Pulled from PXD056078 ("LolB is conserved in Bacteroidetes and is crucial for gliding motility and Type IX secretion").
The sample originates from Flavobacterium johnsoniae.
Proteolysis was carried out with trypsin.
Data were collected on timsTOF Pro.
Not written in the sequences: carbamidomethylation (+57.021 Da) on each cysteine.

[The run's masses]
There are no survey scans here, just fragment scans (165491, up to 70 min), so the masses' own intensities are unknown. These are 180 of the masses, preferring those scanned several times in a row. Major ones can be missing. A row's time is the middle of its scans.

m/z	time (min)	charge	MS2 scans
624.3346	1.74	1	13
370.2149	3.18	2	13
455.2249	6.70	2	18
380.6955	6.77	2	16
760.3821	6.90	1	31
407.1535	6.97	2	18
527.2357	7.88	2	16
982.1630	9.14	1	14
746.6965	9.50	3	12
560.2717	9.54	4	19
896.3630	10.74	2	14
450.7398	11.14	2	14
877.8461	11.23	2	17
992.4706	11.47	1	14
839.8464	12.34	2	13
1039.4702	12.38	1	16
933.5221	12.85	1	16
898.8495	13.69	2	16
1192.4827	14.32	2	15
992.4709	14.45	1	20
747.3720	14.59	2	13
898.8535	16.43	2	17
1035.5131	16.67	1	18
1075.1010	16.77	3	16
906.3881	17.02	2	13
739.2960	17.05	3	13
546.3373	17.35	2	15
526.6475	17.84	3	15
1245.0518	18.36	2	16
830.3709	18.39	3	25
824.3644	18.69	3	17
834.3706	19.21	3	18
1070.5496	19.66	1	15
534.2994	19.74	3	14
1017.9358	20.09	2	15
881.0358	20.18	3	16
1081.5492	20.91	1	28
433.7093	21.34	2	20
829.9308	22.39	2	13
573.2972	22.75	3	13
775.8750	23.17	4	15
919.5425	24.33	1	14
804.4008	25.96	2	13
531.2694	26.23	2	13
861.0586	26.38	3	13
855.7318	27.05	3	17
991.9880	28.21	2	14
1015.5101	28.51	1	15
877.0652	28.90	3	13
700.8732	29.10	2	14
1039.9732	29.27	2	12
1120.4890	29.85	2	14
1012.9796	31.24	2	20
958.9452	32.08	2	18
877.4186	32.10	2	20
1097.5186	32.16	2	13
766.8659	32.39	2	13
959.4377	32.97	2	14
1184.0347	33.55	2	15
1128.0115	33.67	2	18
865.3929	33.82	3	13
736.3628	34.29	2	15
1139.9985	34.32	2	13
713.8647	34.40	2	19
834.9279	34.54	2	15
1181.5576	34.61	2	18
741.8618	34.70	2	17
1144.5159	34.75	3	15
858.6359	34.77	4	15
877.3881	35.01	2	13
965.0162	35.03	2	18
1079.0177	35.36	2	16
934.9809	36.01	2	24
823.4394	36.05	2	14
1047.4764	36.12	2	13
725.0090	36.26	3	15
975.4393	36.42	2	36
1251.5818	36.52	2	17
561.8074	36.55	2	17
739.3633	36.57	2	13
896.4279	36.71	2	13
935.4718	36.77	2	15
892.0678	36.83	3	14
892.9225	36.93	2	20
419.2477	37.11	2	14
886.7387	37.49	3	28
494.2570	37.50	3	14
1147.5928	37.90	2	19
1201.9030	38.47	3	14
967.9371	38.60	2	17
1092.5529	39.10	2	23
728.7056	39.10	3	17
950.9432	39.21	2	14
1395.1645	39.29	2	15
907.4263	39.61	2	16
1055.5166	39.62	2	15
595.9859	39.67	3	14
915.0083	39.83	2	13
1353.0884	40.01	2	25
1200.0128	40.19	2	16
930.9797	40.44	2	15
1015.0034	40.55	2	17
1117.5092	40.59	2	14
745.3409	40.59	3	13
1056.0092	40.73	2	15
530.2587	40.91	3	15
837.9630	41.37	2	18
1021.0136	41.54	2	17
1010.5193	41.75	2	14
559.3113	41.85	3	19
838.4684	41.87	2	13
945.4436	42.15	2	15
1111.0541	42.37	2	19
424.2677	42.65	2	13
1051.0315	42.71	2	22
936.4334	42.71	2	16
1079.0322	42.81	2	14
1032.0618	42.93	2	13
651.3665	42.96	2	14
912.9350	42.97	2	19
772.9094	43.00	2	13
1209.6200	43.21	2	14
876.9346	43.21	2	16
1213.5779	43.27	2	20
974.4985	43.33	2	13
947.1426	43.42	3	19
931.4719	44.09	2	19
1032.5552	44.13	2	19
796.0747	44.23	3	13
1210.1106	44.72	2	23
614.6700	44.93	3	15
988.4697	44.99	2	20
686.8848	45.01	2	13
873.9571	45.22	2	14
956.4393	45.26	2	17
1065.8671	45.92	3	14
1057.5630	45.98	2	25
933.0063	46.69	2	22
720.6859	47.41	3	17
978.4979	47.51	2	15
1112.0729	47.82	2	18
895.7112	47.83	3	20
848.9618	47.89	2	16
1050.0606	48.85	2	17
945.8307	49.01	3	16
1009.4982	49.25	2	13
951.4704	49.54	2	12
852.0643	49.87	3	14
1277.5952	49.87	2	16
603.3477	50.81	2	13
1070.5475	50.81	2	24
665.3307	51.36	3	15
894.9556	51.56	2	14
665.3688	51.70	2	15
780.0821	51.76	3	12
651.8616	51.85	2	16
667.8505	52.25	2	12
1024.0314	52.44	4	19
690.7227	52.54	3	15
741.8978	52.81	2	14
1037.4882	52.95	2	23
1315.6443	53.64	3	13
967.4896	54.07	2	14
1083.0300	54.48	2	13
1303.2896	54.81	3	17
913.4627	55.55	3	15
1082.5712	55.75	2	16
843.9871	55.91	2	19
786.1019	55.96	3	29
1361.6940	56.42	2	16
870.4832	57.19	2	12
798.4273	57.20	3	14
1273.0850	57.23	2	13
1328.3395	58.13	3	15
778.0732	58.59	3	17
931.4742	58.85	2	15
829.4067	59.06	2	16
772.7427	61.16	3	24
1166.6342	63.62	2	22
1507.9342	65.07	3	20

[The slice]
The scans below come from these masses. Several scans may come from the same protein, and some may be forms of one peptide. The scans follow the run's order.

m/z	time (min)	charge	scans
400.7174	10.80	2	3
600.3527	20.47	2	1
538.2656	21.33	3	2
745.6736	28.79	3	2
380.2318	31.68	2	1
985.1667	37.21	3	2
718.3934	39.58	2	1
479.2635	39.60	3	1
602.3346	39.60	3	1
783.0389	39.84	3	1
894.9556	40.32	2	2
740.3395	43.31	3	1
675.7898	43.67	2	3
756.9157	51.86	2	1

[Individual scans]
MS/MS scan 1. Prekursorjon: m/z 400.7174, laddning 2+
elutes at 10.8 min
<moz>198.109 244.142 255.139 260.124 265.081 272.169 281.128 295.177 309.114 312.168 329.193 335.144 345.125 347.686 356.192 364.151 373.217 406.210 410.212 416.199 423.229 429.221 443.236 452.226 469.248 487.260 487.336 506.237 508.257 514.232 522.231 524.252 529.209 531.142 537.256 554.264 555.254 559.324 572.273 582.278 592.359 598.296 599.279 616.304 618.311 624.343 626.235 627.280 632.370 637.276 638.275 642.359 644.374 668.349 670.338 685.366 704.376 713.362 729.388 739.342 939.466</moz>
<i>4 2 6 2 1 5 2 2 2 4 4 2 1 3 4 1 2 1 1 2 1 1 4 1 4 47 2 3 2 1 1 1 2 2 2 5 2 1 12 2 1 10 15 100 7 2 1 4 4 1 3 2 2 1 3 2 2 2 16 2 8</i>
What it could be:
  ALENTPR (prob. 99%)
From: Hydrogenase (NiFe) small subunit HydA (Fjoh_3906, A5FD04)
Peak labels: 616.304 -> y5, 487.260 -> y4, 729.388 -> y6, 599.279 -> y5-17, 598.296 -> y5-18, 272.169 -> y2, 469.248 -> y4-18, 356.192 -> y3-17, 373.217 -> y3

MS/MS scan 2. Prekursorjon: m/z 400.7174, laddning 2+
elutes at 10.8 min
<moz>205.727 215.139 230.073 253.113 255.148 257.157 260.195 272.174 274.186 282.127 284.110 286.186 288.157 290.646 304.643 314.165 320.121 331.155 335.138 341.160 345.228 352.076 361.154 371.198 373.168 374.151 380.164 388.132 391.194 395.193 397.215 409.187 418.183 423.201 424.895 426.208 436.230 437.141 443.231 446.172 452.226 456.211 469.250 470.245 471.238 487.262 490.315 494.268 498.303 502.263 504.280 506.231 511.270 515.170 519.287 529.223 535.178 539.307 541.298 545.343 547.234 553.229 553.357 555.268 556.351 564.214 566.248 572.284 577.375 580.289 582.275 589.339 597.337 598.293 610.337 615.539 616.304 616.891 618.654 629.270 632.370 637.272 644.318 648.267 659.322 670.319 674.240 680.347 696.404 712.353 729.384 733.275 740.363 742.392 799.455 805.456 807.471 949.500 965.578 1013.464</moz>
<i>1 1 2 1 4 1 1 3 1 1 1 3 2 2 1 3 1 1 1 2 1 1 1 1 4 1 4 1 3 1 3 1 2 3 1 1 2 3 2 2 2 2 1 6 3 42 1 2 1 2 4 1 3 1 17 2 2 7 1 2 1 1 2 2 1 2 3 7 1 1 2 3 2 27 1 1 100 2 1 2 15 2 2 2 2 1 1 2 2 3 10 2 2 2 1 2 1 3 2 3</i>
The same precursor as scan 1 and at about the same time. The peaks in common include that scan's y2, y4, y5 and y6.
What it could be:
  ALENTPR (prob. 95%)
From: Hydrogenase (NiFe) small subunit HydA (Fjoh_3906, A5FD04)
Peak labels: 616.304 -> y5, 487.262 -> y4, 598.293 -> y5-18, 729.384 -> y6, 470.245 -> y4-17, 255.148 -> y2-17, 314.165 -> b3, 272.174 -> y2, 712.353 -> y6-17, 469.250 -> y4-18

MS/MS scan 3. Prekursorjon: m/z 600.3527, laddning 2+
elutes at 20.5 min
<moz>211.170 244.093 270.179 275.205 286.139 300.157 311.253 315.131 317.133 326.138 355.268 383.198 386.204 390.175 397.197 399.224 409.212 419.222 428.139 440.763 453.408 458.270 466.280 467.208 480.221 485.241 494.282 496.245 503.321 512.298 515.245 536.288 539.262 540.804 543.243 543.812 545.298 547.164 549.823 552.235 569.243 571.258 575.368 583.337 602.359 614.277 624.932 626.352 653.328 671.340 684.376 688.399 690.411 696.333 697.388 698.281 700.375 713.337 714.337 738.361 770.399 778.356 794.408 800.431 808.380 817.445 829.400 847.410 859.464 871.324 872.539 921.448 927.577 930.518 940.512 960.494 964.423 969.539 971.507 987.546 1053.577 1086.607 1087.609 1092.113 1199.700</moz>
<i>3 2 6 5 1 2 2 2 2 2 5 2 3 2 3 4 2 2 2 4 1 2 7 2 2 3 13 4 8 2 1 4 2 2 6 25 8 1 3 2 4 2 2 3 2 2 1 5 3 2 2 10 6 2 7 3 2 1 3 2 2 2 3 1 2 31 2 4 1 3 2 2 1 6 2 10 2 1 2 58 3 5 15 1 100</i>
What it could be:
  IVGIENAEVKK (prob. 99%)
From: 1-acyl-sn-glycerol-3-phosphate acyltransferases (SAMN05444388_11551, A0A1M5UYX7)
Peak labels: 1199.700 -> precursor, 987.546 -> y9, 817.445 -> y7, 543.812 -> y10^2, 494.282 -> y9^2, 688.399 -> y6, 503.321 -> y4, 697.388 -> b7, 930.518 -> y8, 270.179 -> b3, 1086.607 -> y10, 626.352 -> b6, 275.205 -> y2, 399.224 -> int(VGIE), 1053.577 -> b10, 300.157 -> int(GIE), 512.298 -> b5, 315.131 -> int(ENA), 969.539 -> y9-18
Probable co-eluting peptide: IKLEEGIQSGK, 2+, precursor 601.34. Ions: 355.268 -> b3, 419.222 -> y4, 847.410 -> y8, 960.494 -> y9

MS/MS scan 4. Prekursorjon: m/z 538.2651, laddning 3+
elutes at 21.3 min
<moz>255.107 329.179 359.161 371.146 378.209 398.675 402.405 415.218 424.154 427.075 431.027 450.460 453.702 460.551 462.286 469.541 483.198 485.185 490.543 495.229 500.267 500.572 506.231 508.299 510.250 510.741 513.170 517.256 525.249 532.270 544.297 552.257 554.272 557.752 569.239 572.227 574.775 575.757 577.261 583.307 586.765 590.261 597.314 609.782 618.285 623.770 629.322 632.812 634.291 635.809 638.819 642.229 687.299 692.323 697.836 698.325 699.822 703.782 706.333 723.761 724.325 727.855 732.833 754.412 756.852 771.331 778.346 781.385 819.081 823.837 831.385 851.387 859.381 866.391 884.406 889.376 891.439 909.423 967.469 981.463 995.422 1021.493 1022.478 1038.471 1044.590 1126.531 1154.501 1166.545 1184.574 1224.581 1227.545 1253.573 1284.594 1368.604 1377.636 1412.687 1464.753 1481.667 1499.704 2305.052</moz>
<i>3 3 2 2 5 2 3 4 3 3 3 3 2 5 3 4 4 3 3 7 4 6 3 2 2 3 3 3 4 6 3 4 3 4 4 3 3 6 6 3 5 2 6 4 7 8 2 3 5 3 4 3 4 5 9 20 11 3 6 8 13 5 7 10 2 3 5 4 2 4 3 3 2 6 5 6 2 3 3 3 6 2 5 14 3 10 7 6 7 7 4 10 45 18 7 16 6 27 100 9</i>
What it could be:
  ISQGTENEKHLEDL (prob. 90%)
From: Hydrogenase (NiFe) small subunit HydA (Fjoh_3906, A5FD04)
Peak labels: 1499.704 -> y13, 1284.594 -> y11, 1481.667 -> b13, 698.325 -> y12-17^2, 1412.687 -> y12, 754.412 -> y6, 1126.531 -> y9, 697.836 -> y12-18^2, 732.833 -> b13-17^2, 532.270 -> precursor-18^3, 500.572 -> y13^3, 634.291 -> y11-17^2, 831.385 -> a8, 329.179 -> b3, 859.381 -> b8

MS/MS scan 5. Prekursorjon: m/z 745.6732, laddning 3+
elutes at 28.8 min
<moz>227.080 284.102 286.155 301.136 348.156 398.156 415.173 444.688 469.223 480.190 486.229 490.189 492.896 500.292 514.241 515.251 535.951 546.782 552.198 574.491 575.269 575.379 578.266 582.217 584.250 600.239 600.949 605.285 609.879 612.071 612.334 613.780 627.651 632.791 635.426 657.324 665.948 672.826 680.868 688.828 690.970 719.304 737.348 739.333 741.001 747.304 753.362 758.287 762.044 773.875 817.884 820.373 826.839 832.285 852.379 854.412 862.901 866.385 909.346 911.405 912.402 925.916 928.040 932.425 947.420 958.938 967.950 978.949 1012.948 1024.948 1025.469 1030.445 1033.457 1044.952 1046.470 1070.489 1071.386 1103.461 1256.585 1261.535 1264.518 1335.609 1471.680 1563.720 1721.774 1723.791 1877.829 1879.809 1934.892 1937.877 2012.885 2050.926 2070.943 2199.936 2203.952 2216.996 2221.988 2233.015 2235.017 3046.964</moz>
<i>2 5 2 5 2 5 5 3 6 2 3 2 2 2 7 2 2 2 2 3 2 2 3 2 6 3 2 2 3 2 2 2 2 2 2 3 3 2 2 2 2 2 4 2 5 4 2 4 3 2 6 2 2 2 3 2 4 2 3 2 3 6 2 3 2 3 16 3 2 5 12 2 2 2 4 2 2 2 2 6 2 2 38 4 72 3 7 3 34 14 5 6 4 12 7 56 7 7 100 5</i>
What it could be:
  WNGGVSYPIQSGHGCIGCSAK (prob. 99%)
From: Hydrogenase (NiFe) small subunit HydA (Fjoh_3906, A5FD04)
Peak labels: 2235.017 -> precursor, 1721.774 -> y16, 1471.680 -> y14, 1934.892 -> y19, 967.950 -> y19^2, 1877.829 -> y18, 514.241 -> b5, 1261.535 -> y12, 817.884 -> y15^2, 584.250 -> b6-17, 284.102 -> b2-17, 1024.948 -> y20^2, 415.173 -> b4, 1046.470 -> y10, 747.304 -> b7-17, 852.379 -> y8, 958.938 -> y19-18^2, 1044.952 -> b20^2, 348.156 -> int(SYP)

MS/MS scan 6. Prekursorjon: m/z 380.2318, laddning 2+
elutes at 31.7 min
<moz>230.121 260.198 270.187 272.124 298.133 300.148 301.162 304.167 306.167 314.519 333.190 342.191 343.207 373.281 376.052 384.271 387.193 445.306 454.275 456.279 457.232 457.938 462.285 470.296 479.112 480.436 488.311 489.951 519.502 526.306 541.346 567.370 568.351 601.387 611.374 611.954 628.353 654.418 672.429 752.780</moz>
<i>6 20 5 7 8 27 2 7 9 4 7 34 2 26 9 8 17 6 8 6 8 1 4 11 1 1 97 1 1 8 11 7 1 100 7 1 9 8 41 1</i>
What it could be:
  SAIDILK (prob. 70%)
  SALDILK (prob. 30%)
Mass alone cannot separate the I and L versions.
From: Hydrogenase (NiFe) small subunit HydA (Fjoh_3906, A5FD04)
Peak labels for the first candidate: 601.387 -> y5, 488.311 -> y4, 672.429 -> y6, 373.281 -> y3, 260.198 -> y2, 387.193 -> b4, 470.296 -> y4-18, 654.418 -> y6-18

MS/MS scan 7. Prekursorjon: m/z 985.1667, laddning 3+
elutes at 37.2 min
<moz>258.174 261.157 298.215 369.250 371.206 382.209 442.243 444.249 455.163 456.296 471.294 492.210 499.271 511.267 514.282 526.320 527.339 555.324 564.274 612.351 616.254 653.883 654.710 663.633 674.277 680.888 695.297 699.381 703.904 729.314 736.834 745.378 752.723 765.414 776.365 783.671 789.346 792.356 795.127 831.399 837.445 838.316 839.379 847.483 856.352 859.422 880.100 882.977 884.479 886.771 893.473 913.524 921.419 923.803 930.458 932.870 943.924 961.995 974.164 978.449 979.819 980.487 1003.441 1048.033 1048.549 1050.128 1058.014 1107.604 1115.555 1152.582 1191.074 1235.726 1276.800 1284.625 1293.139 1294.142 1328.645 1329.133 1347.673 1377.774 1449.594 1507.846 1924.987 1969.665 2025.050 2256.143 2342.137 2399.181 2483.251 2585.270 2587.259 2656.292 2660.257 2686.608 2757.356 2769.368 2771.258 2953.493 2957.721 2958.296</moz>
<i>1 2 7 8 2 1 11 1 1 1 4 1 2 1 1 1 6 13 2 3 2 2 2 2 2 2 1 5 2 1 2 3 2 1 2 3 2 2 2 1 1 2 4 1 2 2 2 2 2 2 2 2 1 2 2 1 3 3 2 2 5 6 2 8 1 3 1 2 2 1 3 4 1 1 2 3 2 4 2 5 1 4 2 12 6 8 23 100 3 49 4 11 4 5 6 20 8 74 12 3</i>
What it could be:
  AIIAWGSCATTGCVQAAKPNPTGAVPINK (prob. 99%)
From: Hydrogenase (NiFe) small subunit HydA (Fjoh_3906, A5FD04)
Peak labels: 2399.181 -> y24, 2953.493 -> precursor, 2585.270 -> y25, 2342.137 -> y23, 2769.368 -> y27, 555.324 -> b5, 2656.292 -> y26, 369.250 -> b4, 1048.033 -> y21^2, 298.215 -> b3, 699.381 -> b7, 1377.774 -> y14, 471.294 -> y4, 1235.726 -> y12, 2483.251 -> b25, 961.995 -> y19^2, 1191.074 -> y24-18^2, 612.351 -> b6, 859.422 -> b8, 930.458 -> b9, 1293.139 -> y25^2, 680.888 -> y14-17^2, 923.803 -> y27^3, 1328.645 -> y26^2, 371.206 -> int(IAW), 653.883 -> y13^2, 1107.604 -> y11, 882.977 -> y17^2, 261.157 -> y2, 1284.625 -> y25-17^2

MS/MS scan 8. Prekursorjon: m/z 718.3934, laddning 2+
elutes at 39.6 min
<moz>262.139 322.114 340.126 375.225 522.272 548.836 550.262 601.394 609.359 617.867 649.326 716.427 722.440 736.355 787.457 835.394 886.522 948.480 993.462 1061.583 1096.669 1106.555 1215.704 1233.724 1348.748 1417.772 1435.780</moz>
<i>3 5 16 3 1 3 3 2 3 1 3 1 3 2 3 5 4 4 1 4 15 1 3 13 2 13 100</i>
What it could be:
  SDHPIVADIILDK (prob. 99%)
From: Hydrogenase (NiFe) small subunit HydA (Fjoh_3906, A5FD04)
Peak labels: 1435.780 -> precursor, 340.126 -> b3, 1096.669 -> y10, 1233.724 -> y11, 322.114 -> b3-18, 835.394 -> b8, 948.480 -> b9, 886.522 -> y8, 649.326 -> b6, 548.836 -> y10^2, 262.139 -> y2, 1215.704 -> y11-18, 787.457 -> y7, 550.262 -> b5, 375.225 -> y3, 609.359 -> int(PIVADI), 1348.748 -> y12, 601.394 -> y5, 522.272 -> a5, 716.427 -> y6

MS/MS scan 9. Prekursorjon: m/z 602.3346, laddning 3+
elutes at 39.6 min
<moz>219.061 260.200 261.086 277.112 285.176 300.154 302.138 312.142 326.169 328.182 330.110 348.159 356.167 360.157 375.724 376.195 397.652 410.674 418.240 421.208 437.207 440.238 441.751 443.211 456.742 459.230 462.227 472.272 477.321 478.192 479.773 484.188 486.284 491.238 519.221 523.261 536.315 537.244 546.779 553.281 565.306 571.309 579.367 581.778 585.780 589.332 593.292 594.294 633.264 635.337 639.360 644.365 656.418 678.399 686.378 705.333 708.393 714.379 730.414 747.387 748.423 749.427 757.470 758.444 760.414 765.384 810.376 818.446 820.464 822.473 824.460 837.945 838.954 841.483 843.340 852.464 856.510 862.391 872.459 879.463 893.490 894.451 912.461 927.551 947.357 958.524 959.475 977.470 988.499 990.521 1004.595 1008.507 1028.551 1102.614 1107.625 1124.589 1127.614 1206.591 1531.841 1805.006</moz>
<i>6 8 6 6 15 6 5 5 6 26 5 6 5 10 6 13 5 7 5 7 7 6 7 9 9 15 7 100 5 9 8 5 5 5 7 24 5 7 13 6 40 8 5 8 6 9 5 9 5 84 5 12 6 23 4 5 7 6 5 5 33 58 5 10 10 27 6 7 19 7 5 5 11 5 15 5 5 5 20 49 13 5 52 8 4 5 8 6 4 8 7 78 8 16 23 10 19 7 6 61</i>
What it could be:
  TGGLNKVDSIAAIFDRK (prob. 90%)
From: 1-acyl-sn-glycerol-3-phosphate acyltransferases (SAMN05444388_11551, A0A1M5UYX7)
Peak labels: 749.427 -> y6, 565.306 -> y4, 678.399 -> y5, 872.459 -> b9, 1127.614 -> b12, 820.464 -> y7, 571.309 -> b6, 852.464 -> y16^2, 418.240 -> y3

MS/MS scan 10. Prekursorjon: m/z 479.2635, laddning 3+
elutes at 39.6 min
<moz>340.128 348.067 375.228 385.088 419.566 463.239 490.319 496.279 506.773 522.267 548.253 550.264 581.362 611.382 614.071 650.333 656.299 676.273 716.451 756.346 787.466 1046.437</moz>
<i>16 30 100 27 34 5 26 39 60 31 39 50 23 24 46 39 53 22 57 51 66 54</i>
Same neutral mass as scan 8, in a different charge state and at about the same time. The peaks in common include scan 8's b3, b5, y3 and y7.
What it could be:
  SDHPIVADIILDK (prob. 90%)
From: Hydrogenase (NiFe) small subunit HydA (Fjoh_3906, A5FD04)
Peak labels: 375.228 -> y3, 787.466 -> y7, 550.264 -> b5, 496.279 -> int(PIVAD), 522.267 -> a5, 340.128 -> b3

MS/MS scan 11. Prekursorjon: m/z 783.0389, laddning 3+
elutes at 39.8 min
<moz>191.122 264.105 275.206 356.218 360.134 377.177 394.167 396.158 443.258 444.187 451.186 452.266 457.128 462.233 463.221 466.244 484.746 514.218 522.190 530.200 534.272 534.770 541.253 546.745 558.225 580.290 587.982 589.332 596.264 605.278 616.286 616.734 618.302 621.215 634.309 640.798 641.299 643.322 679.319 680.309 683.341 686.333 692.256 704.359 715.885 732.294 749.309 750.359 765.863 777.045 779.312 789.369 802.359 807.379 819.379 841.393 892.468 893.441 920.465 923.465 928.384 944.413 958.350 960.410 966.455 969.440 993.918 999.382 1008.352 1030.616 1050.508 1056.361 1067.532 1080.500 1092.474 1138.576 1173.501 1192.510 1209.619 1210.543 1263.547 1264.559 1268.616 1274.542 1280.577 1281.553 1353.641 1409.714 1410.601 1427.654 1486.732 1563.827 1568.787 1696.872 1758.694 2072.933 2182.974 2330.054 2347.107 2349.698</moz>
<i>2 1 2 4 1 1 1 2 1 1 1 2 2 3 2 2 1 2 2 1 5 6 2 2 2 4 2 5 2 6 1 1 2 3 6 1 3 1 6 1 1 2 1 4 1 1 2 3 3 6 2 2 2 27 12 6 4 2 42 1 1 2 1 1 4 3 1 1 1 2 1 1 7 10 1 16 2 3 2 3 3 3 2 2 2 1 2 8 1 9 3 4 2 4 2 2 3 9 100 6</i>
What it could be:
  RPYFDAGLFAENFDDENAKK (prob. 99%)
From: Hydrogenase (NiFe) small subunit HydA (Fjoh_3906, A5FD04)
Peak labels: 2347.107 -> precursor, 920.465 -> b8, 807.379 -> b7, 1138.576 -> b10, 819.379 -> y7, 1080.500 -> y9, 1427.654 -> y12, 1067.532 -> b9, 634.309 -> b11^2, 605.278 -> y10^2, 679.319 -> b5, 777.045 -> precursor-18^3, 534.272 -> b9^2, 589.332 -> y5, 966.455 -> y8, 892.468 -> a8, 704.359 -> y6, 2182.974 -> b19-18, 1192.510 -> y10-17, 750.359 -> b6, 1264.559 -> y11-17+i, 1263.547 -> y11-17, 596.264 -> y10-18^2, 789.369 -> b7-18, 1280.577 -> y11, 275.206 -> y2, 944.413 -> b16^2, 802.359 -> y7-17, 2072.933 -> b18, 443.258 -> y4-17, 1092.474 -> b19-17^2, 1410.601 -> y12-17, 640.798 -> y11^2, 1050.508 -> b9-17

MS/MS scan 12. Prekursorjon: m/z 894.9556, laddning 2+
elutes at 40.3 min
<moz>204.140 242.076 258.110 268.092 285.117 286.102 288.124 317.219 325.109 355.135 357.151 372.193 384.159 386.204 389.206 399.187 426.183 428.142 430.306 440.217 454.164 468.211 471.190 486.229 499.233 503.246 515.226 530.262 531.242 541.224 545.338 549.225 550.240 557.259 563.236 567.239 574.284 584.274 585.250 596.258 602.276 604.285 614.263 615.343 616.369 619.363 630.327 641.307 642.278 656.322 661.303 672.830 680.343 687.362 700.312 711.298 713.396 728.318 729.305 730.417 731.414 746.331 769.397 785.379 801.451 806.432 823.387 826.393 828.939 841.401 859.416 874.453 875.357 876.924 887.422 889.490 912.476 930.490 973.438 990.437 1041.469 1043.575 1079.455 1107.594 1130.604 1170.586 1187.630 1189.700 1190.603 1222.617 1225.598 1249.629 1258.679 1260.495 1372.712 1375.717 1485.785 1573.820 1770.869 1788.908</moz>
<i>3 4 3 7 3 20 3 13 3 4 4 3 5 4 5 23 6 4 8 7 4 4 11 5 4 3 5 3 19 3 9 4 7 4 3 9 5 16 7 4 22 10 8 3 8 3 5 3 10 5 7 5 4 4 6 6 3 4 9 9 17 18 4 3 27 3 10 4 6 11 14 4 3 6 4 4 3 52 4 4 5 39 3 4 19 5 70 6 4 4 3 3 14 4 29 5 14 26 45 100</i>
What it could be:
  DTSINAGSIEANADLLGK (prob. 99%)
From: Hydrogenase (NiFe) small subunit HydA (Fjoh_3906, A5FD04)
Peak labels: 1788.908 -> precursor, 1187.630 -> y12, 930.490 -> y9, 1043.575 -> y10, 1372.712 -> y14, 801.451 -> y8, 399.187 -> b4-18, 602.276 -> b6, 286.102 -> b3-18, 1130.604 -> y11, 531.242 -> b5, 746.331 -> b8, 584.274 -> b6-18, 859.416 -> b9, 1485.785 -> y15, 1258.679 -> y13, 317.219 -> y3, 841.401 -> b9-18, 642.278 -> b7-17, 545.338 -> y5, 730.417 -> y7, 729.305 -> b8-17, 430.306 -> y4, 616.369 -> y6, 585.250 -> b6-17, 828.939 -> y17-17^2, 1170.586 -> y12-17, 1041.469 -> b11-18, 574.284 -> a6, 386.204 -> int(SINA), 728.318 -> b8-18, 912.476 -> y9-18, 503.246 -> a5, 713.396 -> y7-17

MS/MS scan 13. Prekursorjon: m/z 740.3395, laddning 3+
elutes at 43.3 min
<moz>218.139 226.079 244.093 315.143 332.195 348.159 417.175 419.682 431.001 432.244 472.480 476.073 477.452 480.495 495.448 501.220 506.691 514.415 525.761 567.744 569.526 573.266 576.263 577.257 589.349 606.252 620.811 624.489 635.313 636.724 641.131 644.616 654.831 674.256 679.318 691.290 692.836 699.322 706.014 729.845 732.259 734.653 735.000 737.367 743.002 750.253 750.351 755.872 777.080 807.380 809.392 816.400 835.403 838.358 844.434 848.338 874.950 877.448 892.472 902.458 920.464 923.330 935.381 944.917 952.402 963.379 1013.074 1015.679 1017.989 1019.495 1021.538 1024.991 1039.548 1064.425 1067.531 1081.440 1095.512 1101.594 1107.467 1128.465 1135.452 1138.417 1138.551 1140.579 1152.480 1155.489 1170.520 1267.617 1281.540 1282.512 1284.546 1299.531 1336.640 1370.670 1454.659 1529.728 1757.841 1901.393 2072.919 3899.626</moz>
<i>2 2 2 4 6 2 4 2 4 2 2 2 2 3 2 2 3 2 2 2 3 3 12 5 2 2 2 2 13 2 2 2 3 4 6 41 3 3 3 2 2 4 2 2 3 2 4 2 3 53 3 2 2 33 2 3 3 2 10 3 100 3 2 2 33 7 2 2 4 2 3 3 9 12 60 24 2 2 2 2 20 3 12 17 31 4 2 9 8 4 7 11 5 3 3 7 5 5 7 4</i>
Against scan 11, the neutral mass is about 128.10 Da lighter. Shared peaks include scan 11's b5, b6, b7, b8, b9 and b18. Moved by the same mass: scan 11's y6 to 576.263 (y5 here), y7 to 691.290 (y6 here), y8 to 838.358 (y7 here), y9 to 952.402 (y8 here), y11 to 1152.480 (y10 here).
What it could be:
  RPYFDAGLFAENFDDENAK (prob. 99%)
From: Hydrogenase (NiFe) small subunit HydA (Fjoh_3906, A5FD04)
Peak labels: 920.464 -> b8, 1067.531 -> b9, 807.380 -> b7, 691.290 -> y6, 838.358 -> y7, 952.402 -> y8, 1152.480 -> y10, 1081.440 -> y9, 1135.452 -> y10-17, 1064.425 -> y9-17, 576.263 -> y5, 892.472 -> a8, 1267.617 -> b11, 1281.540 -> y11-18, 2072.919 -> b18, 332.195 -> y3, 679.318 -> b5, 750.351 -> b6, 674.256 -> y6-17, 1282.512 -> y11-17, 902.458 -> b8-18, 525.761 -> b9-17^2, 567.744 -> y10-18^2, 935.381 -> y8-17, 419.682 -> y7^2, 244.093 -> int(EN)

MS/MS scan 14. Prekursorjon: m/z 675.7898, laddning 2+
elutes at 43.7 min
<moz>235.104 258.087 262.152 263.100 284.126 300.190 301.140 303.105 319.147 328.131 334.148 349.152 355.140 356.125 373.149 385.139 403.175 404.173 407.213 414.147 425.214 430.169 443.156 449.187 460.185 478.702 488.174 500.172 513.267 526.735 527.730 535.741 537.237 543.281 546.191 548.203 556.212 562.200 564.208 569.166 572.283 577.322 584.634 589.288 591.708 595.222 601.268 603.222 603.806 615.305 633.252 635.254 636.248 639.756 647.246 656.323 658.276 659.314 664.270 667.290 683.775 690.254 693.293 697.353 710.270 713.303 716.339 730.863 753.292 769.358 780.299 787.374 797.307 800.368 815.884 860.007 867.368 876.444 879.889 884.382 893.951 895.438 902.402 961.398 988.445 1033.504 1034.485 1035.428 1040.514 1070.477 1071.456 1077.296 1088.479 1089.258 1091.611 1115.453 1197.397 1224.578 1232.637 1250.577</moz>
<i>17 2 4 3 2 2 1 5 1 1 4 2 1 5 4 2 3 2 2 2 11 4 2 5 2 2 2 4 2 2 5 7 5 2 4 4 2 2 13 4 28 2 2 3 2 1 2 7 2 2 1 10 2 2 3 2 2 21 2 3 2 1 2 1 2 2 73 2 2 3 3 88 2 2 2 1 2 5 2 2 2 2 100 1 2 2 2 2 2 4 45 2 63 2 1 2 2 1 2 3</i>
What it could be:
  DFWDAGSFYSR (prob. 99%)
From: Hydrogenase (NiFe) small subunit HydA (Fjoh_3906, A5FD04)
Peak labels: 902.402 -> y8, 787.374 -> y7, 716.339 -> y6, 1088.479 -> y9, 1071.456 -> y9-17, 572.283 -> y4, 659.314 -> y5, 235.104 -> a2, 564.208 -> b4, 425.214 -> y3, 635.254 -> b5, 535.741 -> y9-18^2, 449.187 -> b3, 373.149 -> int(WDA), 546.191 -> b4-18, 1070.477 -> y9-18, 430.169 -> int(WDAG), 262.152 -> y2, 769.358 -> y7-18, 263.100 -> b2, 884.382 -> y8-18

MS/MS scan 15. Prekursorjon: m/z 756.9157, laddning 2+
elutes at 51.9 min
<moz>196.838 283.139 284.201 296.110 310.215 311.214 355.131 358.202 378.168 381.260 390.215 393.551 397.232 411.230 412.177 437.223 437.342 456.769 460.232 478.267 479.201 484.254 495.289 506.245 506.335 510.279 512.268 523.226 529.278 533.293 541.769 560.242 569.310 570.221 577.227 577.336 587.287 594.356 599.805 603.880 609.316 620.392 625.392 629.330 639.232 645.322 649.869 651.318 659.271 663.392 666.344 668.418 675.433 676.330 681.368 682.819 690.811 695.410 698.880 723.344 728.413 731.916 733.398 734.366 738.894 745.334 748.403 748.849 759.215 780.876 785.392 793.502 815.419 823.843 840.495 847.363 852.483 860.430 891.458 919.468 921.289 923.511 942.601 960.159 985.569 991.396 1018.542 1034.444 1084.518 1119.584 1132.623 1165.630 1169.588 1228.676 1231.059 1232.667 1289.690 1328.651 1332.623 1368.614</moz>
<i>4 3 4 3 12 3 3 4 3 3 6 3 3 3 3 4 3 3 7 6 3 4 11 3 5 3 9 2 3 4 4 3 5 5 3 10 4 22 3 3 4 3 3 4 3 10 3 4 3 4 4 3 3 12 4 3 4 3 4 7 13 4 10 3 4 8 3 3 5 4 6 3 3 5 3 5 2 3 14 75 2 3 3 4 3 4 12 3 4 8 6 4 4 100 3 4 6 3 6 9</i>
What it could be:
  ANVPIVPVAFDWGK (prob. 90%)
From: 1-acyl-sn-glycerol-3-phosphate acyltransferases (SAMN05444388_11551, A0A1M5UYX7)
Peak labels: 1228.676 -> y11, 919.468 -> y8, 594.356 -> b6, 310.215 -> int(VPI), 1018.542 -> y9, 495.289 -> b5, 577.336 -> b6-17, 723.344 -> y6, 460.232 -> y8^2, 390.215 -> y3, 478.267 -> b5-17, 506.335 -> int(PIVPV), 748.403 -> precursor-17^2

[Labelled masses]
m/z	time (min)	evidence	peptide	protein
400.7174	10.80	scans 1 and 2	ALENTPR	Hydrogenase (NiFe) small subunit HydA (A5FD04)
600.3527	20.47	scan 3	IVGIENAEVKK	1-acyl-sn-glycerol-3-phosphate acyltransferases (A0A1M5UYX7)
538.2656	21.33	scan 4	ISQGTENEKHLEDL	Hydrogenase (NiFe) small subunit HydA (A5FD04)
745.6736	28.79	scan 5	WNGGVSYPIQSGHGCIGCSAK	Hydrogenase (NiFe) small subunit HydA (A5FD04)
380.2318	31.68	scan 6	SAIDILK (I or L uncertain)	Hydrogenase (NiFe) small subunit HydA (A5FD04)
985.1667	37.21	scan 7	AIIAWGSCATTGCVQAAKPNPTGAVPINK	Hydrogenase (NiFe) small subunit HydA (A5FD04)
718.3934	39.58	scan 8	SDHPIVADIILDK	Hydrogenase (NiFe) small subunit HydA (A5FD04)
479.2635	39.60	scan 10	SDHPIVADIILDK	Hydrogenase (NiFe) small subunit HydA (A5FD04)
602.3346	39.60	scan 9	TGGLNKVDSIAAIFDRK	1-acyl-sn-glycerol-3-phosphate acyltransferases (A0A1M5UYX7)
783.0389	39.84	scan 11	RPYFDAGLFAENFDDENAKK	Hydrogenase (NiFe) small subunit HydA (A5FD04)
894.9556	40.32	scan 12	DTSINAGSIEANADLLGK	Hydrogenase (NiFe) small subunit HydA (A5FD04)
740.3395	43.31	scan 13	RPYFDAGLFAENFDDENAK	Hydrogenase (NiFe) small subunit HydA (A5FD04)
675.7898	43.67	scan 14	DFWDAGSFYSR	Hydrogenase (NiFe) small subunit HydA (A5FD04)
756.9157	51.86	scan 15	ANVPIVPVAFDWGK	1-acyl-sn-glycerol-3-phosphate acyltransferases (A0A1M5UYX7)

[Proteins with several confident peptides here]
- Scans 1, 2, 4, 5, 6, 7, 8, 10, 11, 12, 13 and 14: 10 peptides of Hydrogenase (NiFe) small subunit HydA (Fjoh_3906, A5FD04). These scans cover residues 49-55, 76-88, 143-149, 157-185, 242-261, 284-333 and 362-375 of its 375 residues.
- Scans 3, 9 and 15: 3 peptides of 1-acyl-sn-glycerol-3-phosphate acyltransferases (SAMN05444388_11551, A0A1M5UYX7). These scans cover residues 5-15, 71-87 and 117-130 of its 170 residues.